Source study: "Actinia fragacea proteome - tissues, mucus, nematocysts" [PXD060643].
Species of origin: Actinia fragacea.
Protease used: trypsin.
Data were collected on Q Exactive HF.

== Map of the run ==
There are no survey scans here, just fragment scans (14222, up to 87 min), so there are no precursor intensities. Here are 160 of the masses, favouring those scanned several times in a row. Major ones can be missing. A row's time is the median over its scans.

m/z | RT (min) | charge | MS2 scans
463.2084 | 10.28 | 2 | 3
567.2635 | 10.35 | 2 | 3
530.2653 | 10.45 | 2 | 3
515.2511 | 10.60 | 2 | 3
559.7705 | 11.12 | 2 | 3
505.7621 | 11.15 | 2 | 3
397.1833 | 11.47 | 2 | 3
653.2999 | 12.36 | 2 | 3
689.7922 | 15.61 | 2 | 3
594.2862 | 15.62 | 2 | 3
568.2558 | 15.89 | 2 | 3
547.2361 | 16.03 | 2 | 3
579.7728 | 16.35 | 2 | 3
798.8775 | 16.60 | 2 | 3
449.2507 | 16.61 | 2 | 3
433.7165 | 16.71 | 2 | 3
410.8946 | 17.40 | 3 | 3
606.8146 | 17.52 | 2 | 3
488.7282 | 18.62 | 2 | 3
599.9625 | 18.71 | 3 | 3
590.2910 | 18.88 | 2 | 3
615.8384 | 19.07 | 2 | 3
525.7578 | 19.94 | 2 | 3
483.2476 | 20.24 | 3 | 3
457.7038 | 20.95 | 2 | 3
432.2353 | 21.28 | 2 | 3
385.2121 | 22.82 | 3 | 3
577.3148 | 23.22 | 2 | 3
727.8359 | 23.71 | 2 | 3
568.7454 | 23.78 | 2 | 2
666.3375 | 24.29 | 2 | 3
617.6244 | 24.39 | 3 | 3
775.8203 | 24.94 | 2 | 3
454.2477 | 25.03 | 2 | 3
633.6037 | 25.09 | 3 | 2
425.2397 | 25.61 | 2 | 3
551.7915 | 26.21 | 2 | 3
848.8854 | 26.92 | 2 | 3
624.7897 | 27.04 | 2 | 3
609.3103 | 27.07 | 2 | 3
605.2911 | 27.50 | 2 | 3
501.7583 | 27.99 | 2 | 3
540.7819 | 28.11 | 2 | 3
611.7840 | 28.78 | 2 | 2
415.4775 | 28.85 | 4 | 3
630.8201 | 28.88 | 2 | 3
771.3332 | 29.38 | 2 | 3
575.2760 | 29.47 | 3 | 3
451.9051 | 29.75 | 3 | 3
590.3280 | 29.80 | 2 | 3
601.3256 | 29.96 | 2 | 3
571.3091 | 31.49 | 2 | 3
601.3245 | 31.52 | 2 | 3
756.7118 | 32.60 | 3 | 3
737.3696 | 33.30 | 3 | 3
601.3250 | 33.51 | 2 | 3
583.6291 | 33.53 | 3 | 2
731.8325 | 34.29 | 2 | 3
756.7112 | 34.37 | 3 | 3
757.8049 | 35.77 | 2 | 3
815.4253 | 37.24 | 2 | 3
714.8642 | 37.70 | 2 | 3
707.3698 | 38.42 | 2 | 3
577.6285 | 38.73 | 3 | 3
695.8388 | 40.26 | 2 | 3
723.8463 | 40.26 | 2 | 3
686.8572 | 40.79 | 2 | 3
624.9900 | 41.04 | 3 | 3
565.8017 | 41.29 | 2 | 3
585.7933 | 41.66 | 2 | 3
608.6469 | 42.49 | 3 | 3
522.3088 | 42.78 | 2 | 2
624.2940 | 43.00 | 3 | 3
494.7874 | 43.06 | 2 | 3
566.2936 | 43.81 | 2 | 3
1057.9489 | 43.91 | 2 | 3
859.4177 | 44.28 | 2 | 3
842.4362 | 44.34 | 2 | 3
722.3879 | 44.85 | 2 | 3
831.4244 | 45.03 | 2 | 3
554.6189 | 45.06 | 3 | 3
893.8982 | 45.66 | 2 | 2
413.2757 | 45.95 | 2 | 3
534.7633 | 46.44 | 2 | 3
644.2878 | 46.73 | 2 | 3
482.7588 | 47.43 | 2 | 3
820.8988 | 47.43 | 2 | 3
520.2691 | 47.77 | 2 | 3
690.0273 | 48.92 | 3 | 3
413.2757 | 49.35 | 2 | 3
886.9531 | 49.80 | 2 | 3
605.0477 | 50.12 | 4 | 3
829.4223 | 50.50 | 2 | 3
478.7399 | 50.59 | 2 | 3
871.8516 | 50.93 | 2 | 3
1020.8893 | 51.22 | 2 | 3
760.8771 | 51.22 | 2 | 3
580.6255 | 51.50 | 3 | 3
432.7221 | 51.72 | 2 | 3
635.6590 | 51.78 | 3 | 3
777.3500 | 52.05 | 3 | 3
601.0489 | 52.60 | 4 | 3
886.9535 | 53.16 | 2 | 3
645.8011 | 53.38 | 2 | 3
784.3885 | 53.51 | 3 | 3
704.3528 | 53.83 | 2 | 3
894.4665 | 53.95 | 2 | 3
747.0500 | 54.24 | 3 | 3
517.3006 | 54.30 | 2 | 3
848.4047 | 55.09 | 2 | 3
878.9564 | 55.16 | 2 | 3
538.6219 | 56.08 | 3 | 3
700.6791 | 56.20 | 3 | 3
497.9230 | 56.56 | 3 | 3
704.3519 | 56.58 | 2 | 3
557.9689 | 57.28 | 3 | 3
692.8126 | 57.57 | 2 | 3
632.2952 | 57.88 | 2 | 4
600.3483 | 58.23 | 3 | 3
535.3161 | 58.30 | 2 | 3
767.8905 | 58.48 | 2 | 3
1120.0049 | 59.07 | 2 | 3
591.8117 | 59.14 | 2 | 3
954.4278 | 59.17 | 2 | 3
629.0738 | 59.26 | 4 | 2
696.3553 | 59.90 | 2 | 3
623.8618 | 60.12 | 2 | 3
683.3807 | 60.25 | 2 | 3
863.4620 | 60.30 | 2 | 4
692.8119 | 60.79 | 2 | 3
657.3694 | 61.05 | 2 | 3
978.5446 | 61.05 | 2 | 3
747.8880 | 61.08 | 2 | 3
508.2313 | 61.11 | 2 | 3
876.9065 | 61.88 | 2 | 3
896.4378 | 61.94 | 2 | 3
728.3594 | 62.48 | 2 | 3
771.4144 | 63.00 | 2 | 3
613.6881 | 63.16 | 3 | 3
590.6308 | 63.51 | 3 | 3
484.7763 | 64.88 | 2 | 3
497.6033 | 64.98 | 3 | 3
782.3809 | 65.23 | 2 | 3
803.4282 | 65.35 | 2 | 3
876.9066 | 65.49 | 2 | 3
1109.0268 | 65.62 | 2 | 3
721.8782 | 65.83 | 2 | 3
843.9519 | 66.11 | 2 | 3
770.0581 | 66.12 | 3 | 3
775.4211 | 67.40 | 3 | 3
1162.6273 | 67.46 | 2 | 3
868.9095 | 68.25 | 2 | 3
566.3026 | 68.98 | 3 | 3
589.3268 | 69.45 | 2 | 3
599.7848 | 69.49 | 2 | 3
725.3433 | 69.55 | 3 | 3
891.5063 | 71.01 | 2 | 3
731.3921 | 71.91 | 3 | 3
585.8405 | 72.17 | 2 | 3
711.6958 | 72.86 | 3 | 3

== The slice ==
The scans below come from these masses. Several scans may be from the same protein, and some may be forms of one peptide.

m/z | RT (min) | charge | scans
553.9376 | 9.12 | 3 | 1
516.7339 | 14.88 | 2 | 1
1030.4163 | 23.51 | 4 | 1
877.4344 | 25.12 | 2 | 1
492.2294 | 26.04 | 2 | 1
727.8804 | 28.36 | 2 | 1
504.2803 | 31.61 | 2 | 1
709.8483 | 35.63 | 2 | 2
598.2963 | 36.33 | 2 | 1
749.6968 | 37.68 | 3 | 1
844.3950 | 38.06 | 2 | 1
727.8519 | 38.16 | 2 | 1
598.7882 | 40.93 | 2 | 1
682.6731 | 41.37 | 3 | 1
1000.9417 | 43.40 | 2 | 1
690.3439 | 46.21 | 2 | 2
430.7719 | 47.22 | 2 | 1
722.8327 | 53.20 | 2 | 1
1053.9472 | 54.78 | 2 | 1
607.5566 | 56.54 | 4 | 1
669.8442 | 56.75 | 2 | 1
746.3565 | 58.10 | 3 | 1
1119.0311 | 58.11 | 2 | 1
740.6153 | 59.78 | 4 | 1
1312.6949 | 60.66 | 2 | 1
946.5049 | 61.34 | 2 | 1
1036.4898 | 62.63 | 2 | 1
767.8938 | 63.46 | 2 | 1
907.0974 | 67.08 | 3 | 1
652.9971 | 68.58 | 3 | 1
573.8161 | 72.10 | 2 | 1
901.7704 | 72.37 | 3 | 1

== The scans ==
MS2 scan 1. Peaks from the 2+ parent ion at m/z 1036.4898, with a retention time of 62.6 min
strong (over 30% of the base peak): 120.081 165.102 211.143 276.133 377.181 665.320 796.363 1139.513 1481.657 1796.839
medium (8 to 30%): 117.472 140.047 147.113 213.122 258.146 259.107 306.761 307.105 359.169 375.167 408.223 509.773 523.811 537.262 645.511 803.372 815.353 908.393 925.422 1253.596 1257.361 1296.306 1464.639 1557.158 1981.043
Candidates:
  FQTTINDISQQMQENFK: high, 99%
Source protein: Alpha-taxilin-like (LOC116286953, A0A6P8GYW7, Actinia tenebrosa)
Peak identities:
m/z 120.081: immonium F
m/z 147.113: y1
m/z 259.107: b2-17
m/z 276.133: b2
m/z 359.169: b3-18
m/z 377.181: b3
m/z 408.223: y3
m/z 537.262: y4
m/z 665.320: y5
m/z 796.363: y6
m/z 1139.513: y9
m/z 1464.639: y12-17
m/z 1481.657: y12
m/z 1796.839: y15

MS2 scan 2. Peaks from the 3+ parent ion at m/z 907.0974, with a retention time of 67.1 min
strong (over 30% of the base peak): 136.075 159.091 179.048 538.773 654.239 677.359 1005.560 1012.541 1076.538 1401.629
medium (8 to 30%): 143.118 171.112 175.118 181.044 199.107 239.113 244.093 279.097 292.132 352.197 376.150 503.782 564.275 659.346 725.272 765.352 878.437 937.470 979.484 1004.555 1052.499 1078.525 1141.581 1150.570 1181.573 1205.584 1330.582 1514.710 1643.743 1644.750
Candidates:
  HTLPDLPYDYDALEPTINTDIM[Oxidation]R: fairly high, 90%
Source protein: Superoxide dismutase (LOC116292528, A0A6P8HSS1, Actinia tenebrosa)
Peak identities:
m/z 136.075: immonium Y
m/z 171.112: PT-28 internal
m/z 175.118: y1
m/z 199.107: PT internal
m/z 239.113: b2
m/z 279.097: YD internal
m/z 352.197: b3
m/z 376.150: PYD internal
m/z 538.773: y9^2
m/z 564.275: b5
m/z 654.239: PYDYD internal
m/z 659.346: b6-18
m/z 677.359: b6
m/z 725.272: PYDYDA internal
m/z 765.352: y6
m/z 878.437: y7
m/z 937.470: b8
m/z 979.484: y8
m/z 1012.541: y9-64
m/z 1052.499: b9
m/z 1076.538: y9
m/z 1141.581: y10-64
m/z 1205.584: y10
m/z 1330.582: b11
m/z 1401.629: b12
m/z 1514.710: b13
m/z 1643.743: b14
m/z 1644.750: b14 iso1

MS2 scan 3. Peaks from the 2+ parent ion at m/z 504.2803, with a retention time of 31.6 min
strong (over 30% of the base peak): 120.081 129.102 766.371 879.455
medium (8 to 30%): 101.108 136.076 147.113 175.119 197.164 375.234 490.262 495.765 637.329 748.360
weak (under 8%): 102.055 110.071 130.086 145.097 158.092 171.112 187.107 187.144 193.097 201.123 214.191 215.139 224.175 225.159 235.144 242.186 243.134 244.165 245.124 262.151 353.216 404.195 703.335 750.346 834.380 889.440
Candidates:
  KIEFDLSR: high, 99%
Source protein: Tropomyosin-2-like (LOC116287308, A0A6P8H2K8, Actinia tenebrosa)
Peak identities:
m/z 101.108: a1
m/z 102.055: immonium E
m/z 120.081: immonium F
m/z 158.092: y1-17
m/z 175.119: y1
m/z 201.123: LS internal
m/z 214.191: a2
m/z 215.139: IE-28 internal
m/z 224.175: b2-18
m/z 225.159: b2-17
m/z 242.186: b2
m/z 243.134: IE internal
m/z 245.124: y2-17
m/z 262.151: y2
m/z 353.216: b3-18
m/z 375.234: y3
m/z 490.262: y4
m/z 495.765: precursor-17^2
m/z 637.329: y5
m/z 748.360: y6-18
m/z 766.371: y6
m/z 879.455: y7

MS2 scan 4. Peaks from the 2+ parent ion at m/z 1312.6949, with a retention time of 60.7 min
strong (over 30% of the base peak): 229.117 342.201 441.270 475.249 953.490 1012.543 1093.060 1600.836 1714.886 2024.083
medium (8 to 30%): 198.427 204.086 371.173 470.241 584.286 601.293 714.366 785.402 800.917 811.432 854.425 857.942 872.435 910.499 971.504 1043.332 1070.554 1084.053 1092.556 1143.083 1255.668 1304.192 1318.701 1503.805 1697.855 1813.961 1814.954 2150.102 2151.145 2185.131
Candidates:
  DLLVC[Carbamidomethyl]PIVNPGQTNRPVYLPSGSK: fairly high, 90%
Source protein: Uncharacterized protein LOC116290231 (LOC116290231, A0A6P8HK77, Actinia tenebrosa)
Peak identities:
m/z 229.117: b2
m/z 342.201: b3
m/z 371.173: C[Carbamidomethyl]PI internal
m/z 441.270: b4
m/z 470.241: LVC[Carbamidomethyl]P internal
m/z 475.249: y5
m/z 601.293: b5
m/z 800.917: y15^2
m/z 811.432: b7
m/z 857.942: y16^2
m/z 910.499: b8
m/z 1012.543: y19^2
m/z 1084.053: y20-17^2
m/z 1092.556: y20^2
m/z 1093.060: y20^2 iso1
m/z 1304.192: precursor-17^2
m/z 1318.701: y12
m/z 1503.805: y14
m/z 1600.836: y15
m/z 1697.855: y16-17
m/z 1714.886: y16
m/z 1813.961: y17
m/z 1814.954: y17 iso1
m/z 2024.083: y19
m/z 2150.102: b19

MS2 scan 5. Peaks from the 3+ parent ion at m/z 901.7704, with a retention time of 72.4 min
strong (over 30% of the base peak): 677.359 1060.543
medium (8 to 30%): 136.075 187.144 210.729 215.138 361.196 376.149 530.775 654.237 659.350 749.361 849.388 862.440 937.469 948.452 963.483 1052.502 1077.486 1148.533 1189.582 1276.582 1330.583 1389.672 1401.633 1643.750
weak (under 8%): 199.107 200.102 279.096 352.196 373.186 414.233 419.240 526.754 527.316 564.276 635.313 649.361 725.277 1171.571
Relative to scan 2, the neutral mass is about 15.98 Da lighter. Recurring here: that scan's b3, b5, b6, b8, b9, b11, b12 and b14. Moved by the same mass, divided by the ion's charge: scan 2's y6 to 749.361, y7 to 862.440, y8 to 963.483, y9 to 1060.543, y9^2 to 530.775.
Candidates:
  HTLPDLPYDYDALEPTINTDIMR: high, 99%
Source protein: Superoxide dismutase (LOC116292528, A0A6P8HSS1, Actinia tenebrosa)
Peak identities:
m/z 136.075: immonium Y
m/z 187.144: TL-28 internal
m/z 199.107: PT internal
m/z 215.138: TL internal
m/z 279.096: YD internal
m/z 352.196: b3
m/z 376.149: PYD internal
m/z 419.240: y3
m/z 526.754: b9^2
m/z 530.775: y9^2
m/z 564.276: b5
m/z 635.313: y5
m/z 649.361: a6
m/z 654.237: PYDYD internal
m/z 659.350: b6-18
m/z 677.359: b6
m/z 725.277: PYDYDA internal
m/z 749.361: y6
m/z 862.440: y7
m/z 937.469: b8
m/z 963.483: y8
m/z 1052.502: b9
m/z 1060.543: y9
m/z 1171.571: y10-18
m/z 1189.582: y10
m/z 1330.583: b11
m/z 1401.633: b12
m/z 1643.750: b14

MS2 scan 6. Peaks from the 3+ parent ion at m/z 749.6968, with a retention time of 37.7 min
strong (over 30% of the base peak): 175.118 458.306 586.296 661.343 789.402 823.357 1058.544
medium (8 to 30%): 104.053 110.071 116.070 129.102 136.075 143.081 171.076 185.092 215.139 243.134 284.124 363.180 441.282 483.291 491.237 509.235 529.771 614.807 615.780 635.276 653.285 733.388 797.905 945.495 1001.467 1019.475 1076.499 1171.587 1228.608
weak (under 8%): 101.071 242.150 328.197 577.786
Candidates:
  GP[Oxidation]P[Oxidation]GP[Oxidation]AGAP[Oxidation]GPVGP[Oxidation]P[Oxidation]GVQGIQGMR: medium, 70%
  something else: very low, 30%
Source protein: Collagen alpha-1(I) chain-like (LOC116308258, A0A6P8J9T5, Actinia tenebrosa), if the peptide is right
Peak identities:
m/z 101.071: immonium Q
m/z 104.053: immonium M
m/z 143.081: a2
m/z 171.076: b2
m/z 175.118: y1
m/z 185.092: P[Oxidation]A internal
m/z 242.150: IQ internal
m/z 284.124: b3
m/z 363.180: y3
m/z 491.237: y4
m/z 529.771: y10^2
m/z 577.786: y11-17^2
m/z 586.296: y11^2
m/z 614.807: y12^2
m/z 635.276: b8-18
m/z 653.285: b8
m/z 661.343: y6
m/z 789.402: y7
m/z 797.905: y16^2
m/z 823.357: b10
m/z 945.495: y9
m/z 1001.467: b12-18
m/z 1019.475: b12
m/z 1058.544: y10
m/z 1076.499: b13
m/z 1171.587: y11
m/z 1228.608: y12

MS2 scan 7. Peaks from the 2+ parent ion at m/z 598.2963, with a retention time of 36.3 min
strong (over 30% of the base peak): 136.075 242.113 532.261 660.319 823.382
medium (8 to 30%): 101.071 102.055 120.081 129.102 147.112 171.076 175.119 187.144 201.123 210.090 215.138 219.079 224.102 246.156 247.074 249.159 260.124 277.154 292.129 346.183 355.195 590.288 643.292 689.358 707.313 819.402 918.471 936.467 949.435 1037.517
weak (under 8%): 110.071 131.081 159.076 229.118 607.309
Candidates:
  GTTLYQWNGR: high, 99%
Source protein: Gelsolin-like protein 1 (LOC116300248, A0A6P8IA26, Actinia tenebrosa)
Peak identities:
m/z 101.071: immonium Q
m/z 131.081: a2
m/z 136.075: immonium Y
m/z 159.076: b2
m/z 175.119: y1
m/z 187.144: TL-28 internal
m/z 215.138: TL internal
m/z 242.113: b3-18
m/z 249.159: LY-28 internal
m/z 260.124: b3
m/z 277.154: LY internal
m/z 292.129: YQ internal
m/z 346.183: y3
m/z 355.195: b4-18
m/z 532.261: y4
m/z 643.292: y5-17
m/z 660.319: y5
m/z 823.382: y6
m/z 936.467: y7
m/z 1037.517: y8

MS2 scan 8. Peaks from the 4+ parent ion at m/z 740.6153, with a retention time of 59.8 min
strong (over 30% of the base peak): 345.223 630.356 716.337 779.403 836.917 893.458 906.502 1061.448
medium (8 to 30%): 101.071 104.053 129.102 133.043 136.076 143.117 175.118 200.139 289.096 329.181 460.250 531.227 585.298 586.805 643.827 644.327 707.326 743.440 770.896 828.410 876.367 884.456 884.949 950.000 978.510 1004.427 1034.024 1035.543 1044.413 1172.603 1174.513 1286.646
Candidates:
  KAEQQMC[Carbamidomethyl]QGILDGTLNHEYLGIDGLR: high, 99%
Source protein: Aspartate aminotransferase (LOC116291719, A0A6P8HQA5, Actinia tenebrosa)
Peak identities:
m/z 101.071: immonium Q
m/z 104.053: immonium M
m/z 133.043: immonium C(cam)
m/z 136.076: immonium Y
m/z 175.118: y1
m/z 200.139: b2
m/z 289.096: C[Carbamidomethyl]Q internal
m/z 329.181: b3
m/z 345.223: y3
m/z 460.250: y4
m/z 531.227: b9^2
m/z 585.298: b5
m/z 586.805: y10^2
m/z 630.356: y6
m/z 643.827: y11^2
m/z 644.327: y11^2 iso1
m/z 716.337: b6
m/z 743.440: y7
m/z 770.896: y14-17^2
m/z 779.403: y14^2
m/z 836.917: y15^2
m/z 876.367: b7
m/z 884.456: y16-18^2
m/z 884.949: y16-17^2
m/z 893.458: y16^2
m/z 906.502: y8
m/z 950.000: y17^2
m/z 978.510: y18^2
m/z 1004.427: b8
m/z 1034.024: y19-17^2
m/z 1035.543: y9
m/z 1044.413: b9-17
m/z 1061.448: b9
m/z 1172.603: y10
m/z 1286.646: y11

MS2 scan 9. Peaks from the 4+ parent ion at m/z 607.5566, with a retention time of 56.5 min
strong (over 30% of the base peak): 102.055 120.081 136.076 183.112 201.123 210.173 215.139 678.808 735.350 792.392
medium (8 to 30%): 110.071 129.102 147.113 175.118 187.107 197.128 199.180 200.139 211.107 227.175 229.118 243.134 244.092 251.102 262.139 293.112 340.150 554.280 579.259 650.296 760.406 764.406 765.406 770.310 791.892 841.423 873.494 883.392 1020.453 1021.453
Candidates:
  EVELTSSVLLGAAHHLGQYC[Carbamidomethyl]DK: high, 99%
Source protein: NADH dehydrogenase [ubiquinone] 1 alpha subcomplex subunit 8 (LOC116296624, A0A6P8HVU3, Actinia tenebrosa)
Peak identities:
m/z 102.055: a1
m/z 110.071: immonium H
m/z 129.102: y1-18
m/z 136.076: immonium Y
m/z 147.113: y1
m/z 187.107: SV internal
m/z 197.128: LT-18 internal
m/z 199.180: LL-28 internal
m/z 201.123: a2
m/z 211.107: b2-18
m/z 215.139: LT internal
m/z 227.175: LL internal
m/z 229.118: b2
m/z 243.134: EL internal
m/z 262.139: y2
m/z 340.150: b3-18
m/z 554.280: b5-18
m/z 579.259: y9^2
m/z 650.296: y11^2
m/z 678.808: y12^2
m/z 735.350: y13^2
m/z 770.310: y6
m/z 791.892: y14^2
m/z 792.392: y14^2 iso1
m/z 841.423: y15^2
m/z 883.392: y7
m/z 1020.453: y8
m/z 1021.453: y8 iso1

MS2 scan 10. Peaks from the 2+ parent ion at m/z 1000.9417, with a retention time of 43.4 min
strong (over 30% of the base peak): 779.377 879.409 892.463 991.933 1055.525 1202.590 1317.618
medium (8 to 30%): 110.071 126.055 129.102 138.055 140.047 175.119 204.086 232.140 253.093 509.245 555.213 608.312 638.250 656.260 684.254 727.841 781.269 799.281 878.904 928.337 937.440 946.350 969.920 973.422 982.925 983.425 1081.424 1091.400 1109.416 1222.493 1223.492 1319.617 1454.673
Candidates:
  EDGSGTHDFYIGNVNYGR: high, 99%
Source protein: Uncharacterized protein LOC116290231 (LOC116290231, A0A6P8HK77, Actinia tenebrosa)
Peak identities:
m/z 110.071: immonium H
m/z 175.119: y1
m/z 232.140: y2
m/z 253.093: HD internal
m/z 509.245: y4
m/z 555.213: b10^2
m/z 608.312: y5
m/z 656.260: a7
m/z 684.254: b7
m/z 727.841: y12^2
m/z 779.377: y7
m/z 781.269: b8-18
m/z 799.281: b8
m/z 878.904: y16^2
m/z 879.409: y16^2 iso1
m/z 892.463: y8
m/z 928.337: b9-18
m/z 946.350: b9
m/z 991.933: precursor-18^2
m/z 1055.525: y9
m/z 1081.424: a10
m/z 1091.400: b10-18
m/z 1109.416: b10
m/z 1202.590: y10
m/z 1222.493: b11
m/z 1223.492: b11 iso1
m/z 1317.618: y11
m/z 1454.673: y12

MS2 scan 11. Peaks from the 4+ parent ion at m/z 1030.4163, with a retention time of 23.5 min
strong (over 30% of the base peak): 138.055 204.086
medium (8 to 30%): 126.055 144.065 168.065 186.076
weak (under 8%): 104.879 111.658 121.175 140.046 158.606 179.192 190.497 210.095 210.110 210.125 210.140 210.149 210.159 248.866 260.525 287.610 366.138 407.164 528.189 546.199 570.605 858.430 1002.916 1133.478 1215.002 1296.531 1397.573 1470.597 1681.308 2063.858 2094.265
Candidates: no reliable match

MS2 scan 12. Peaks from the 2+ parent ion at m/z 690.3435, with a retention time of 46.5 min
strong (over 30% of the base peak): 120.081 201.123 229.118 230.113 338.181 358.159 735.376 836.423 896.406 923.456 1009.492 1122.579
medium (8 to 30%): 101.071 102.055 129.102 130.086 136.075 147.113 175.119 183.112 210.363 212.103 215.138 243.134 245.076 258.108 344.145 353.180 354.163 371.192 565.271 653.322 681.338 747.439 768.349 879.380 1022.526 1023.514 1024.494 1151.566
Candidates:
  QELLQDSLDYR: high, 99%
Source protein: Alpha-taxilin-like (LOC116286953, A0A6P8GYW7, Actinia tenebrosa)
Peak identities:
m/z 101.071: a1
m/z 102.055: immonium E
m/z 136.075: immonium Y
m/z 175.119: y1
m/z 183.112: SL-18 internal
m/z 201.123: SL internal
m/z 215.138: EL-28 internal
m/z 229.118: LD internal
m/z 230.113: a2
m/z 243.134: EL internal
m/z 258.108: b2
m/z 338.181: y2
m/z 353.180: b3-18
m/z 354.163: b3-17
m/z 371.192: b3
m/z 653.322: y5
m/z 681.338: precursor-18^2
m/z 768.349: y6
m/z 879.380: y7-17
m/z 896.406: y7
m/z 1009.492: y8
m/z 1024.494: b9-18
m/z 1122.579: y9

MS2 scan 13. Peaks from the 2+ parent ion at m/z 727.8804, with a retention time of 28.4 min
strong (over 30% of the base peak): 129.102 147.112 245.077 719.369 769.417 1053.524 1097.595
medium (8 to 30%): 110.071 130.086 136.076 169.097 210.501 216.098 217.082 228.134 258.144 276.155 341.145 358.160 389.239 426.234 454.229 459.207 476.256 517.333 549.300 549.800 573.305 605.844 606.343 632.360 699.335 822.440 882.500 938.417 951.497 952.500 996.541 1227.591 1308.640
Candidates: no reliable match

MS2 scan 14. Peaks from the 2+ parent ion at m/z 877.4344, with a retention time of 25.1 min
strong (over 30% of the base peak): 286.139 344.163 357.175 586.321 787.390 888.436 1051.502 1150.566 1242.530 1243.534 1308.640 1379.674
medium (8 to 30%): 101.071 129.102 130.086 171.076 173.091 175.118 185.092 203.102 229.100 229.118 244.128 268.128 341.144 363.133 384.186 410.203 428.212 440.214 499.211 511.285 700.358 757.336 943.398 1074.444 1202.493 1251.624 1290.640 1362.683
Candidates:
  TTTAAGTVYTSNPNEVK: high, 99%
Source protein: Partner of Y14 and mago-like (LOC116286446, A0A6P8H7W1, Actinia tenebrosa)
Peak identities:
m/z 129.102: y1-18
m/z 130.086: y1-17
m/z 173.091: TA internal
m/z 185.092: b2-18
m/z 203.102: b2
m/z 229.118: EV internal
m/z 244.128: TAA internal
m/z 286.139: b3-18
m/z 341.144: PNE internal
m/z 357.175: b4-18
m/z 428.212: b5-18
m/z 440.214: PNEV internal
m/z 586.321: y5
m/z 700.358: y6
m/z 787.390: y7
m/z 888.436: y8
m/z 1051.502: y9
m/z 1150.566: y10
m/z 1251.624: y11
m/z 1290.640: y12-18
m/z 1308.640: y12
m/z 1379.674: y13

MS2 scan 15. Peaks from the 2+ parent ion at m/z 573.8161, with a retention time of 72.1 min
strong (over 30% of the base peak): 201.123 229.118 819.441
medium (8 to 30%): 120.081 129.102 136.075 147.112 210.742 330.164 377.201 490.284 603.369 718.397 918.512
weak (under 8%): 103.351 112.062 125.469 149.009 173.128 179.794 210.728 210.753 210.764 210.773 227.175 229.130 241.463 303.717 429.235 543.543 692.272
Candidates:
  DLVTDLLTEK: high, 99%
Source protein: Far upstream element-binding protein 3-like isoform X1 (LOC116290080, A0A6P8H924, Actinia tenebrosa)
Peak identities:
m/z 129.102: y1-18
m/z 147.112: y1
m/z 201.123: a2
m/z 227.175: LL internal
m/z 229.118: b2
m/z 330.164: TDL internal
m/z 377.201: y3
m/z 429.235: b4
m/z 490.284: y4
m/z 603.369: y5
m/z 718.397: y6
m/z 819.441: y7
m/z 918.512: y8

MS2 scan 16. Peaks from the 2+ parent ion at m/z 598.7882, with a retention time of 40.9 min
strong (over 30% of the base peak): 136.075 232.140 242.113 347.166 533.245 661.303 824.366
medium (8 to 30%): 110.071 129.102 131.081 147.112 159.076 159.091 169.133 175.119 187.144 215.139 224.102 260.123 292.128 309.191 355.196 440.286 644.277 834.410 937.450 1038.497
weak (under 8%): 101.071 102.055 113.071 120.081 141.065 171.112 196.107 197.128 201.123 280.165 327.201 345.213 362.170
Against scan 7, the neutral mass is about 0.98 Da heavier. Shared peaks include that scan's b2, b3 and y1. Moved by the same mass: scan 7's y3 to 347.166, y4 to 533.245, y5 to 661.303, y6 to 824.366, y7 to 937.450.
Candidates:
  GTTLYQWN[Deamidated]GR: high, 99%
Source protein: Gelsolin-like protein 1 (LOC116300248, A0A6P8IA26, Actinia tenebrosa)
Peak identities:
m/z 101.071: immonium Q
m/z 131.081: a2
m/z 136.075: immonium Y
m/z 141.065: b2-18
m/z 159.076: b2
m/z 159.091: immonium W
m/z 175.119: y1
m/z 187.144: TL-28 internal
m/z 197.128: TL-18 internal
m/z 215.139: TL internal
m/z 232.140: y2
m/z 242.113: b3-18
m/z 260.123: b3
m/z 292.128: YQ internal
m/z 347.166: y3
m/z 355.196: b4-18
m/z 533.245: y4
m/z 644.277: y5-17
m/z 661.303: y5
m/z 824.366: y6
m/z 937.450: y7
m/z 1038.497: y8

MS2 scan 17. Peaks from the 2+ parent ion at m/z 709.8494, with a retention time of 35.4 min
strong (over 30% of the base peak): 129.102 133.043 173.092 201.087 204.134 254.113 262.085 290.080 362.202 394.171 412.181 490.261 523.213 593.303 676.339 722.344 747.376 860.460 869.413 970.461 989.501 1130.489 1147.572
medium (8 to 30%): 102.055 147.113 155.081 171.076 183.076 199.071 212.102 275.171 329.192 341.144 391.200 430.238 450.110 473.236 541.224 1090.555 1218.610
Candidates:
  EAAGTELAWQSAGK: high, 99%
Source protein: Gelsolin-like protein 1 (LOC116300248, A0A6P8IA26, Actinia tenebrosa)
Peak identities:
m/z 102.055: a1
m/z 129.102: y1-18
m/z 147.113: y1
m/z 173.092: a2
m/z 183.076: b2-18
m/z 201.087: b2
m/z 204.134: y2
m/z 254.113: b3-18
m/z 275.171: y3
m/z 362.202: y4
m/z 412.181: b5-18
m/z 473.236: y5-17
m/z 490.261: y5
m/z 541.224: b6-18
m/z 676.339: y6
m/z 747.376: y7
m/z 860.460: y8
m/z 989.501: y9
m/z 1090.555: y10
m/z 1147.572: y11
m/z 1218.610: y12

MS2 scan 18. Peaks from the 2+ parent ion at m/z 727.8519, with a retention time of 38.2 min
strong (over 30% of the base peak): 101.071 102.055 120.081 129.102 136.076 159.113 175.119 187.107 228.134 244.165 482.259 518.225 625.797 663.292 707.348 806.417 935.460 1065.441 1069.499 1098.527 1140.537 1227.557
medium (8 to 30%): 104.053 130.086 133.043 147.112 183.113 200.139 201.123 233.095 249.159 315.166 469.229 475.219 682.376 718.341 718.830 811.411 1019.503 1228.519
Candidates:
  INEYEVTC[Carbamidomethyl]TGLR: high, 99%
Source protein: Myosin-9-like (LOC116295300, A0A6P8I228, Actinia tenebrosa)
Peak identities:
m/z 102.055: immonium E
m/z 133.043: immonium C(cam)
m/z 136.076: immonium Y
m/z 175.119: y1
m/z 200.139: a2
m/z 228.134: b2
m/z 707.348: y6
m/z 806.417: y7
m/z 935.460: y8
m/z 1098.527: y9
m/z 1227.557: y10

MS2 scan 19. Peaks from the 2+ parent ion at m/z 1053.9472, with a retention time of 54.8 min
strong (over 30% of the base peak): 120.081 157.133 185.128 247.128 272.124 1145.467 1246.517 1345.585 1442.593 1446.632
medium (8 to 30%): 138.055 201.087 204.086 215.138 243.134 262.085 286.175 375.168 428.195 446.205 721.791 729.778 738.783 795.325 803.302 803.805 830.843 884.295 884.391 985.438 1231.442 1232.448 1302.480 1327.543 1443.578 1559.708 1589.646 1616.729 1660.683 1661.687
Candidates:
  AITC[Carbamidomethyl]ISEGDHNEDFAEALD: fairly high, 90%
Source protein: Gelsolin-like protein 1 (LOC116300248, A0A6P8IA26, Actinia tenebrosa)
Peak identities:
m/z 120.081: immonium F
m/z 157.133: a2
m/z 185.128: b2
m/z 201.087: AE internal
m/z 215.138: IT internal
m/z 247.128: y2
m/z 262.085: TC[Carbamidomethyl] internal
m/z 272.124: AEA internal
m/z 286.175: b3
m/z 375.168: ITC[Carbamidomethyl] internal
m/z 428.195: b4-18
m/z 446.205: b4
m/z 721.791: b13^2
m/z 795.325: b14^2
m/z 830.843: b15^2
m/z 1327.543: b12
m/z 1442.593: b13
m/z 1443.578: y13-18
m/z 1589.646: b14
m/z 1660.683: b15
m/z 1661.687: y15

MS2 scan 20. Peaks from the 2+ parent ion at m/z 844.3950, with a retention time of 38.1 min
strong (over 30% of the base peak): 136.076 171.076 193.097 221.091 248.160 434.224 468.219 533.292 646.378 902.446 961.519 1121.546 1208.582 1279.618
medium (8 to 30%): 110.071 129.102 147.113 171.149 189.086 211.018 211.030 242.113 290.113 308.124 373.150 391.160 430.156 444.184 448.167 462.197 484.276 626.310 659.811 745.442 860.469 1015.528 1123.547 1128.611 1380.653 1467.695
Candidates:
  GYSTASC[Carbamidomethyl]TDVLVGETK: high, 99%
Source protein: Protein FAM151A-like (LOC116290934, A0A6P8HDZ8, Actinia tenebrosa)
Peak identities:
m/z 129.102: y1-18
m/z 136.076: immonium Y
m/z 147.113: y1
m/z 171.076: ST-18 internal
m/z 189.086: ST internal
m/z 193.097: a2
m/z 221.091: b2
m/z 248.160: y2
m/z 290.113: b3-18
m/z 308.124: b3
m/z 391.160: b4-18
m/z 434.224: y4
m/z 462.197: b5-18
m/z 533.292: y5
m/z 646.378: y6
m/z 745.442: y7
m/z 860.469: y8
m/z 961.519: y9
m/z 1121.546: y10
m/z 1208.582: y11
m/z 1279.618: y12
m/z 1380.653: y13
m/z 1467.695: y14

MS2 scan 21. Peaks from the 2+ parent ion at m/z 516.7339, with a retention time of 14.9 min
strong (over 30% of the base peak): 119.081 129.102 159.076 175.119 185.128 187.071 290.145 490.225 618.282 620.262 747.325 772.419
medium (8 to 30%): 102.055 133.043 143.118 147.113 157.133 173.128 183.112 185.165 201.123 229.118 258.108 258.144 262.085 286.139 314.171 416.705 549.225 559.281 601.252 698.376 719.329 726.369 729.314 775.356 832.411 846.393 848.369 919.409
Candidates:
  DAVEQAEDR: high, 99%
Source protein: Tropomyosin-2-like (LOC116287308, A0A6P8H2K8, Actinia tenebrosa)
Peak identities:
m/z 102.055: immonium E
m/z 159.076: a2
m/z 175.119: y1
m/z 187.071: b2
m/z 201.123: VE-28 internal
m/z 229.118: VE internal
m/z 258.108: EQ internal
m/z 258.144: a3
m/z 286.139: b3
m/z 290.145: y2
m/z 490.225: y4
m/z 601.252: y5-17
m/z 618.282: y5
m/z 729.314: y6-18
m/z 747.325: y6
m/z 846.393: y7

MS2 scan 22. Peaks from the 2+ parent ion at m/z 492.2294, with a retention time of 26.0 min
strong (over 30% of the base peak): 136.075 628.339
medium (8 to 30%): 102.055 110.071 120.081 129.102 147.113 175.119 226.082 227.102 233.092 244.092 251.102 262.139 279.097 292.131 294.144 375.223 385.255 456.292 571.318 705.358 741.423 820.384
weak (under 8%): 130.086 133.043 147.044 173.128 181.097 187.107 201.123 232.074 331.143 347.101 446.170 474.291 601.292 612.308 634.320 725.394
Candidates:
  YDAC[Carbamidomethyl]VLDK: high, 99%
Source protein: NADH dehydrogenase [ubiquinone] 1 alpha subcomplex subunit 8 (LOC116296624, A0A6P8HVU3, Actinia tenebrosa)
Peak identities:
m/z 129.102: y1-18
m/z 130.086: y1-17
m/z 133.043: immonium C(cam)
m/z 136.075: immonium Y
m/z 147.113: y1
m/z 232.074: AC[Carbamidomethyl] internal
m/z 251.102: a2
m/z 262.139: y2
m/z 279.097: b2
m/z 331.143: AC[Carbamidomethyl]V internal
m/z 347.101: DAC[Carbamidomethyl] internal
m/z 375.223: y3
m/z 446.170: DAC[Carbamidomethyl]V internal
m/z 474.291: y4
m/z 634.320: y5
m/z 705.358: y6
m/z 820.384: y7

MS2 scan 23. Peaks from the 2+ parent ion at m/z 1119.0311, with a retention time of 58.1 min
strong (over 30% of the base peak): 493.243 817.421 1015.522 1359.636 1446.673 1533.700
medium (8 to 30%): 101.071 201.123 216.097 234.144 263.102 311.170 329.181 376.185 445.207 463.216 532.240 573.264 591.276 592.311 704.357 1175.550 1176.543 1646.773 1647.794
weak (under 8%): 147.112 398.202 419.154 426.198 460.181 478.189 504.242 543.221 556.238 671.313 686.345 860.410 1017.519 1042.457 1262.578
Candidates:
  FDISQLSSPSC[Carbamidomethyl]PTPQVC[Carbamidomethyl]VSK: high, 99%
Source protein: Choline transporter-like protein (LOC116308009, A0A6P8J2K5, Actinia tenebrosa)
Peak identities:
m/z 101.071: immonium Q
m/z 147.112: y1
m/z 201.123: IS internal
m/z 216.097: SQ internal
m/z 234.144: y2
m/z 263.102: b2
m/z 311.170: ISQ-18 internal
m/z 329.181: ISQ internal
m/z 376.185: b3
m/z 445.207: b4-18
m/z 463.216: b4
m/z 493.243: y4
m/z 543.221: PSC[Carbamidomethyl]PT internal
m/z 573.264: b5-18
m/z 591.276: b5
m/z 592.311: y5
m/z 671.313: y12-18^2
m/z 686.345: b6-18
m/z 704.357: b6
m/z 817.421: y7
m/z 860.410: b8-18
m/z 1015.522: y9
m/z 1175.550: y10
m/z 1262.578: y11
m/z 1359.636: y12
m/z 1446.673: y13
m/z 1533.700: y14
m/z 1646.773: y15

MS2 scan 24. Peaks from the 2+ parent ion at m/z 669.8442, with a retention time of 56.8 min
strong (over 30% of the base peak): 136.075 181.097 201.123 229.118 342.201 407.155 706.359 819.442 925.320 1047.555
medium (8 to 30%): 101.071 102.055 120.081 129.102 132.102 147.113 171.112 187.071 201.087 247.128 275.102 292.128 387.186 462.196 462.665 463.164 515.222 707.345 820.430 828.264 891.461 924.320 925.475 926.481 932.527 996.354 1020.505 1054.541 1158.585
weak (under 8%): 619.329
Candidates:
  YQDILSTLEEK: high, 99%
Source protein: Large ribosomal subunit protein uL13 (LOC116306645, A0A6P8IZI8, Actinia tenebrosa)
Peak identities:
m/z 101.071: immonium Q
m/z 102.055: immonium E
m/z 129.102: y1-18
m/z 136.075: immonium Y
m/z 147.113: y1
m/z 275.102: b2-17
m/z 292.128: b2
m/z 342.201: DIL internal
m/z 387.186: y3-18
m/z 407.155: b3
m/z 619.329: y5
m/z 706.359: y6
m/z 819.442: y7
m/z 932.527: y8
m/z 1047.555: y9
m/z 1158.585: y10-17

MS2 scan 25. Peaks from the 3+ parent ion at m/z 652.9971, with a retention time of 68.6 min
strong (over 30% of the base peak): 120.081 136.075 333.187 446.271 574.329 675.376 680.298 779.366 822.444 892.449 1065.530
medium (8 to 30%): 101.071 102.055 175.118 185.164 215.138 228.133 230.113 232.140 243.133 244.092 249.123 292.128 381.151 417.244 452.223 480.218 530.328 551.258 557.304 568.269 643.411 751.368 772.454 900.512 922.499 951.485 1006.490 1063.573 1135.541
Candidates:
  AGDHVAEVLNEFTQLTGR: high, 99%
Source protein: Uncharacterized protein LOC116290231 (LOC116290231, A0A6P8HK77, Actinia tenebrosa)
Peak identities:
m/z 101.071: a2
m/z 102.055: immonium E
m/z 120.081: immonium F
m/z 175.118: y1
m/z 215.138: LT internal
m/z 228.133: LN internal
m/z 230.113: TQ internal
m/z 232.140: y2
m/z 244.092: b3
m/z 249.123: FT internal
m/z 333.187: y3
m/z 381.151: b4
m/z 446.271: y4
m/z 452.223: a5
m/z 480.218: b5
m/z 551.258: b6
m/z 557.304: y5-17
m/z 568.269: b11^2
m/z 574.329: y5
m/z 675.376: y6
m/z 680.298: b7
m/z 751.368: a8
m/z 779.366: b8
m/z 822.444: y7
m/z 892.449: b9
m/z 951.485: y8
m/z 1006.490: b10
m/z 1065.530: y9
m/z 1135.541: b11

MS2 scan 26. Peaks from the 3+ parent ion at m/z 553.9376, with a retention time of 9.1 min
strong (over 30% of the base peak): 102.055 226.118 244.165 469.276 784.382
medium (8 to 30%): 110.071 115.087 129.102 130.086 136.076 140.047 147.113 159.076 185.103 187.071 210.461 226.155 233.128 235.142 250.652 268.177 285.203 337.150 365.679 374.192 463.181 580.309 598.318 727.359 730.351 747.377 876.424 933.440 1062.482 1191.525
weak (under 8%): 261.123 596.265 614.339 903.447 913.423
Candidates:
  KRPYSDEGEEPQPK: high, 99%
Source protein: Far upstream element-binding protein 3-like isoform X1 (LOC116290080, A0A6P8H924, Actinia tenebrosa)
Peak identities:
m/z 102.055: immonium E
m/z 129.102: y1-18
m/z 130.086: y1-17
m/z 136.076: immonium Y
m/z 147.113: y1
m/z 159.076: EG-28 internal
m/z 187.071: EG internal
m/z 226.118: PQ internal
m/z 226.155: y2-18
m/z 233.128: PY-28 internal
m/z 235.142: y4^2
m/z 244.165: y2
m/z 261.123: PY internal
m/z 268.177: b2-17
m/z 285.203: b2
m/z 365.679: b6-17^2
m/z 374.192: b6^2
m/z 463.181: PYSD internal
m/z 469.276: y4
m/z 580.309: y5-18
m/z 596.265: b10^2
m/z 598.318: y5
m/z 614.339: b5-18
m/z 727.359: y6
m/z 730.351: b6-17
m/z 747.377: b6
m/z 784.382: y7
m/z 876.424: b7
m/z 913.423: y8
m/z 933.440: b8
m/z 1062.482: b9
m/z 1191.525: b10

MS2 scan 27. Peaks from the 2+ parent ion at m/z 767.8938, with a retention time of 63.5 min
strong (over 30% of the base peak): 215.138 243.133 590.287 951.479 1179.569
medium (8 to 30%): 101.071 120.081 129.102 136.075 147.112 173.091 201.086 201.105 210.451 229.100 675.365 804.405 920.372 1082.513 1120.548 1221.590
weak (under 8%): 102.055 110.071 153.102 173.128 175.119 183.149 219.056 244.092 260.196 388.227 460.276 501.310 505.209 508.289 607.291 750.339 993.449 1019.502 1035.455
Candidates:
  LEIPMFESQAEIK: high, 99%
Source protein: Uncharacterized protein LOC116306924 isoform X3 (LOC116306924, A0A6P8J0F4, Actinia tenebrosa)
Peak identities:
m/z 101.071: immonium Q
m/z 102.055: immonium E
m/z 120.081: immonium F
m/z 129.102: y1-18
m/z 147.112: y1
m/z 173.091: AE-28 internal
m/z 201.086: AE internal
m/z 201.105: PM-28 internal
m/z 215.138: a2
m/z 229.100: PM internal
m/z 243.133: b2
m/z 260.196: y2
m/z 460.276: y4
m/z 505.209: PMFE internal
m/z 590.287: y10^2
m/z 675.365: y6
m/z 804.405: y7
m/z 951.479: y8
m/z 1082.513: y9
m/z 1179.569: y10

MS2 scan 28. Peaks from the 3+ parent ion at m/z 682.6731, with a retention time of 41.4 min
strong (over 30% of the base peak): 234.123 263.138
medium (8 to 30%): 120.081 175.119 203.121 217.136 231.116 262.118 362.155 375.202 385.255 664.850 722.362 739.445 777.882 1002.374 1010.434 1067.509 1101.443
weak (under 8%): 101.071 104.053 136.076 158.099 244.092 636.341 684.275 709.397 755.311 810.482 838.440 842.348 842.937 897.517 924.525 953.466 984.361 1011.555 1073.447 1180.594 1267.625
Candidates:
  MVMIQDGPYSNAPEKPLR: high, 99%
Source protein: Far upstream element-binding protein 3-like isoform X1 (LOC116290080, A0A6P8H924, Actinia tenebrosa)
Peak identities:
m/z 101.071: immonium Q
m/z 104.053: immonium M
m/z 136.076: immonium Y
m/z 175.119: y1
m/z 203.121: a2
m/z 231.116: b2
m/z 362.155: b3
m/z 385.255: y3
m/z 636.341: y11^2
m/z 664.850: y12^2
m/z 722.362: y13^2
m/z 739.445: y6
m/z 777.882: y14-17^2
m/z 810.482: y7
m/z 842.937: y15^2
m/z 924.525: y8
m/z 1011.555: y9

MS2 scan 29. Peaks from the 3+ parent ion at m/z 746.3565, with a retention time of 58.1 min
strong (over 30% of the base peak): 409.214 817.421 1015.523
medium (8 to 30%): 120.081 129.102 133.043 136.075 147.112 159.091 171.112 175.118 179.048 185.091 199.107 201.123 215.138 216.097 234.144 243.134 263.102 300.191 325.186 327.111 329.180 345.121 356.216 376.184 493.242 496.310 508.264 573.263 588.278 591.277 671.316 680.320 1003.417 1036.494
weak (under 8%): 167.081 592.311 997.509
Same neutral mass as scan 23, at another charge and at about the same time. The peaks in common include that scan's b3, b5, y1, y2, y4, y5, y7 and y9.
Candidates:
  FDISQLSSPSC[Carbamidomethyl]PTPQVC[Carbamidomethyl]VSK: high, 99%
Source protein: Choline transporter-like protein (LOC116308009, A0A6P8J2K5, Actinia tenebrosa)
Peak identities:
m/z 120.081: immonium F
m/z 129.102: y1-18
m/z 133.043: immonium C(cam)
m/z 147.112: y1
m/z 167.081: SP-18 internal
m/z 171.112: PT-28 internal
m/z 185.091: SP internal
m/z 199.107: PT internal
m/z 201.123: IS internal
m/z 216.097: SQ internal
m/z 234.144: y2
m/z 263.102: b2
m/z 325.186: PQV internal
m/z 327.111: PSC[Carbamidomethyl]-18 internal
m/z 329.180: ISQ internal
m/z 345.121: PSC[Carbamidomethyl] internal
m/z 376.184: b3
m/z 409.214: y7^2
m/z 493.242: y4
m/z 508.264: y9^2
m/z 573.263: b5-18
m/z 588.278: y10^2
m/z 591.277: b5
m/z 592.311: y5
m/z 671.316: y12-18^2
m/z 680.320: y12^2
m/z 817.421: y7
m/z 997.509: y9-18
m/z 1015.523: y9
m/z 1036.494: y19-18^2

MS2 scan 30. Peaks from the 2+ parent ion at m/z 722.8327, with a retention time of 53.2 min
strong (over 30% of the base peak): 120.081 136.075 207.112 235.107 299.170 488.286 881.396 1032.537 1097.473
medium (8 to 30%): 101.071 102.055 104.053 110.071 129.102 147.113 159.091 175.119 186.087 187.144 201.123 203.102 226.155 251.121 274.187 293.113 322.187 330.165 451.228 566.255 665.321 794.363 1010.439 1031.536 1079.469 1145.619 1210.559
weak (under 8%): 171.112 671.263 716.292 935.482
Candidates:
  SFISESEVDEFR: high, 99%
Source protein: PSME3-interacting protein-like isoform X1 (LOC116296597, A0A6P8HYM3, Actinia tenebrosa)
Peak identities:
m/z 102.055: immonium E
m/z 120.081: immonium F
m/z 175.119: y1
m/z 201.123: IS internal
m/z 207.112: a2
m/z 235.107: b2
m/z 322.187: y2
m/z 330.165: ISE internal
m/z 451.228: y3
m/z 566.255: y4
m/z 665.321: y5
m/z 794.363: y6
m/z 881.396: y7
m/z 1010.439: y8
m/z 1079.469: y9-18
m/z 1097.473: y9
m/z 1210.559: y10

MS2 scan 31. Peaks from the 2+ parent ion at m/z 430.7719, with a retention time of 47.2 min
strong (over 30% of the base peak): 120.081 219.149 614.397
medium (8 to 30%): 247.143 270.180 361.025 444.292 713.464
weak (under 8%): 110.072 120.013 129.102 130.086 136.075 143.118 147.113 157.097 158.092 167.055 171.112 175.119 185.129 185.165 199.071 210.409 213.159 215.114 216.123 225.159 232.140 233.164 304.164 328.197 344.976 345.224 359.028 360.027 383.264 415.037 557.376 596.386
Candidates:
  FVGLVIGR: high, 99%
Source protein: Far upstream element-binding protein 3-like isoform X1 (LOC116290080, A0A6P8H924, Actinia tenebrosa)
Peak identities:
m/z 120.081: immonium F
m/z 129.102: VG-28 internal
m/z 143.118: GL-28 internal
m/z 157.097: VG internal
m/z 158.092: y1-17
m/z 171.112: GL internal
m/z 175.119: y1
m/z 185.165: LV-28 internal
m/z 213.159: LV internal
m/z 215.114: y2-17
m/z 219.149: a2
m/z 232.140: y2
m/z 247.143: b2
m/z 270.180: VGL internal
m/z 304.164: b3
m/z 328.197: y3-17
m/z 345.224: y3
m/z 383.264: GLVI internal
m/z 444.292: y4
m/z 557.376: y5
m/z 614.397: y6
m/z 713.464: y7

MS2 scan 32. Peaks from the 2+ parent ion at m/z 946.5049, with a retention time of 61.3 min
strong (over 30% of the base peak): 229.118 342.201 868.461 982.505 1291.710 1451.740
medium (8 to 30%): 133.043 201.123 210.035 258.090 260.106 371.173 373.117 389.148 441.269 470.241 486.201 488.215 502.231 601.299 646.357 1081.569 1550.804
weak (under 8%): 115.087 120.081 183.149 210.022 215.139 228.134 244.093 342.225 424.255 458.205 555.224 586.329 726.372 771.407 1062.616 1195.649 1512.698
Against scan 4, this peptide measures about 732.38 Da lighter. The peaks in common include that scan's b2, b3, b4 and b5. Shifted by that mass: that scan's y12 to 586.329 (y5 here), y14 to 771.407 (y7 here), y15 to 868.461 (y8 here), y16 to 982.505 (y9 here), y17 to 1081.569 (y10 here).
Candidates:
  DLLVC[Carbamidomethyl]PIVNPGQTNRPV: high, 99%
Source protein: Uncharacterized protein LOC116290231 (LOC116290231, A0A6P8HK77, Actinia tenebrosa)
Peak identities:
m/z 133.043: immonium C(cam)
m/z 201.123: a2
m/z 215.139: y2
m/z 229.118: b2
m/z 258.090: C[Carbamidomethyl]P internal
m/z 260.106: VC[Carbamidomethyl] internal
m/z 342.201: b3
m/z 371.173: C[Carbamidomethyl]PI internal
m/z 424.255: PIVN internal
m/z 441.269: b4
m/z 470.241: LVC[Carbamidomethyl]P internal
m/z 586.329: y5
m/z 601.299: b5
m/z 646.357: y12^2
m/z 726.372: y13^2
m/z 771.407: y7
m/z 868.461: y8
m/z 982.505: y9
m/z 1081.569: y10
m/z 1291.710: y12
m/z 1451.740: y13
m/z 1550.804: y14

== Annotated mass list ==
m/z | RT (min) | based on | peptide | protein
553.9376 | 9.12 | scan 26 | KRPYSDEGEEPQPK | Far upstream element-binding protein 3-like isoform X1 (A0A6P8H924)
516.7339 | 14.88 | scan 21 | DAVEQAEDR | Tropomyosin-2-like (A0A6P8H2K8)
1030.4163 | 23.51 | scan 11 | unknown | -
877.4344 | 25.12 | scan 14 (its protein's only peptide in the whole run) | TTTAAGTVYTSNPNEVK | Partner of Y14 and mago-like (A0A6P8H7W1) (rests on one peptide)
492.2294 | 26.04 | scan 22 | YDAC[Carbamidomethyl]VLDK | NADH dehydrogenase [ubiquinone] 1 alpha subcomplex subunit 8 (A0A6P8HVU3)
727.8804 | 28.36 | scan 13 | unknown | -
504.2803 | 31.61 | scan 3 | KIEFDLSR | Tropomyosin-2-like (A0A6P8H2K8)
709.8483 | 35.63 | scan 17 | EAAGTELAWQSAGK | Gelsolin-like protein 1 (A0A6P8IA26)
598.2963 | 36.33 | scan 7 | GTTLYQWNGR | Gelsolin-like protein 1 (A0A6P8IA26)
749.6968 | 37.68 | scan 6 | GP[Oxidation]P[Oxidation]GP[Oxidation]AGAP[Oxidation]GPVGP[Oxidation]P[Oxidation]GVQGIQGMR (uncertain) | Collagen alpha-1(I) chain-like (A0A6P8J9T5), if the peptide is right
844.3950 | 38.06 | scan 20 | GYSTASC[Carbamidomethyl]TDVLVGETK | Protein FAM151A-like (A0A6P8HDZ8)
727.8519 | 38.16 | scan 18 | INEYEVTC[Carbamidomethyl]TGLR | Myosin-9-like (A0A6P8I228)
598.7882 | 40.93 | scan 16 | GTTLYQWN[Deamidated]GR | Gelsolin-like protein 1 (A0A6P8IA26)
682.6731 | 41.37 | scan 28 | MVMIQDGPYSNAPEKPLR | Far upstream element-binding protein 3-like isoform X1 (A0A6P8H924)
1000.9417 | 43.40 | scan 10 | EDGSGTHDFYIGNVNYGR | Uncharacterized protein LOC116290231 (A0A6P8HK77)
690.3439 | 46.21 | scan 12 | QELLQDSLDYR | Alpha-taxilin-like (A0A6P8GYW7)
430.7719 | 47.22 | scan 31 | FVGLVIGR | Far upstream element-binding protein 3-like isoform X1 (A0A6P8H924)
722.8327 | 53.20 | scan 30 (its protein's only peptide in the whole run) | SFISESEVDEFR | PSME3-interacting protein-like isoform X1 (A0A6P8HYM3) (rests on one peptide)
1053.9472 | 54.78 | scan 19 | AITC[Carbamidomethyl]ISEGDHNEDFAEALD | Gelsolin-like protein 1 (A0A6P8IA26)
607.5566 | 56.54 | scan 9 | EVELTSSVLLGAAHHLGQYC[Carbamidomethyl]DK | NADH dehydrogenase [ubiquinone] 1 alpha subcomplex subunit 8 (A0A6P8HVU3)
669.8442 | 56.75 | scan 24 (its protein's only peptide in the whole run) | YQDILSTLEEK | Large ribosomal subunit protein uL13 (A0A6P8IZI8) (rests on one peptide)
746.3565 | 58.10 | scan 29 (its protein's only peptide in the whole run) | FDISQLSSPSC[Carbamidomethyl]PTPQVC[Carbamidomethyl]VSK | Choline transporter-like protein (A0A6P8J2K5) (rests on one peptide)
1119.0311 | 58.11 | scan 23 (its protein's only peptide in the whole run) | FDISQLSSPSC[Carbamidomethyl]PTPQVC[Carbamidomethyl]VSK | Choline transporter-like protein (A0A6P8J2K5) (rests on one peptide)
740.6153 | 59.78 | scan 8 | KAEQQMC[Carbamidomethyl]QGILDGTLNHEYLGIDGLR | Aspartate aminotransferase (A0A6P8HQA5)
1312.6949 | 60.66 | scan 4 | DLLVC[Carbamidomethyl]PIVNPGQTNRPVYLPSGSK | Uncharacterized protein LOC116290231 (A0A6P8HK77)
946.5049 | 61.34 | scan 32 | DLLVC[Carbamidomethyl]PIVNPGQTNRPV | Uncharacterized protein LOC116290231 (A0A6P8HK77)
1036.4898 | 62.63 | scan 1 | FQTTINDISQQMQENFK | Alpha-taxilin-like (A0A6P8GYW7)
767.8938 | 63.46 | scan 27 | LEIPMFESQAEIK | Uncharacterized protein LOC116306924 isoform X3 (A0A6P8J0F4)
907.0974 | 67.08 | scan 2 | HTLPDLPYDYDALEPTINTDIM[Oxidation]R | Superoxide dismutase (A0A6P8HSS1)
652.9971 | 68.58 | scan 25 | AGDHVAEVLNEFTQLTGR | Uncharacterized protein LOC116290231 (A0A6P8HK77)
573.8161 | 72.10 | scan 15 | DLVTDLLTEK | Far upstream element-binding protein 3-like isoform X1 (A0A6P8H924)
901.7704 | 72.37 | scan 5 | HTLPDLPYDYDALEPTINTDIMR | Superoxide dismutase (A0A6P8HSS1)

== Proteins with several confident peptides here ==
- Scans 1 and 12: 2 peptides of Alpha-taxilin-like (LOC116286953, A0A6P8GYW7, Actinia tenebrosa). These scans cover residues 170-186 and 253-263 of its 577 residues.
- Scans 3 and 21: 2 peptides of Tropomyosin-2-like (LOC116287308, A0A6P8H2K8, Actinia tenebrosa). These scans cover residues 18-26 and 134-141 of its 248 residues.
- Scans 4, 10, 25 and 32: 4 peptides of Uncharacterized protein LOC116290231 (LOC116290231, A0A6P8HK77, Actinia tenebrosa). These scans cover residues 286-303, 422-439 and 731-754 of its 960 residues.
- Scans 7, 16, 17 and 19: 3 peptides of Gelsolin-like protein 1 (LOC116300248, A0A6P8IA26, Actinia tenebrosa). These scans cover residues 32-45, 203-212 and 348-366 of its 366 residues.
- Scans 9 and 22: 2 peptides of NADH dehydrogenase [ubiquinone] 1 alpha subcomplex subunit 8 (LOC116296624, A0A6P8HVU3, Actinia tenebrosa). These scans cover residues 17-38 and 106-113 of its 128 residues.
- Scans 15, 26, 28 and 31: 4 peptides of Far upstream element-binding protein 3-like isoform X1 (LOC116290080, A0A6P8H924, Actinia tenebrosa). These scans cover residues 62-75, 122-129, 236-253 and 266-275 of its 663 residues.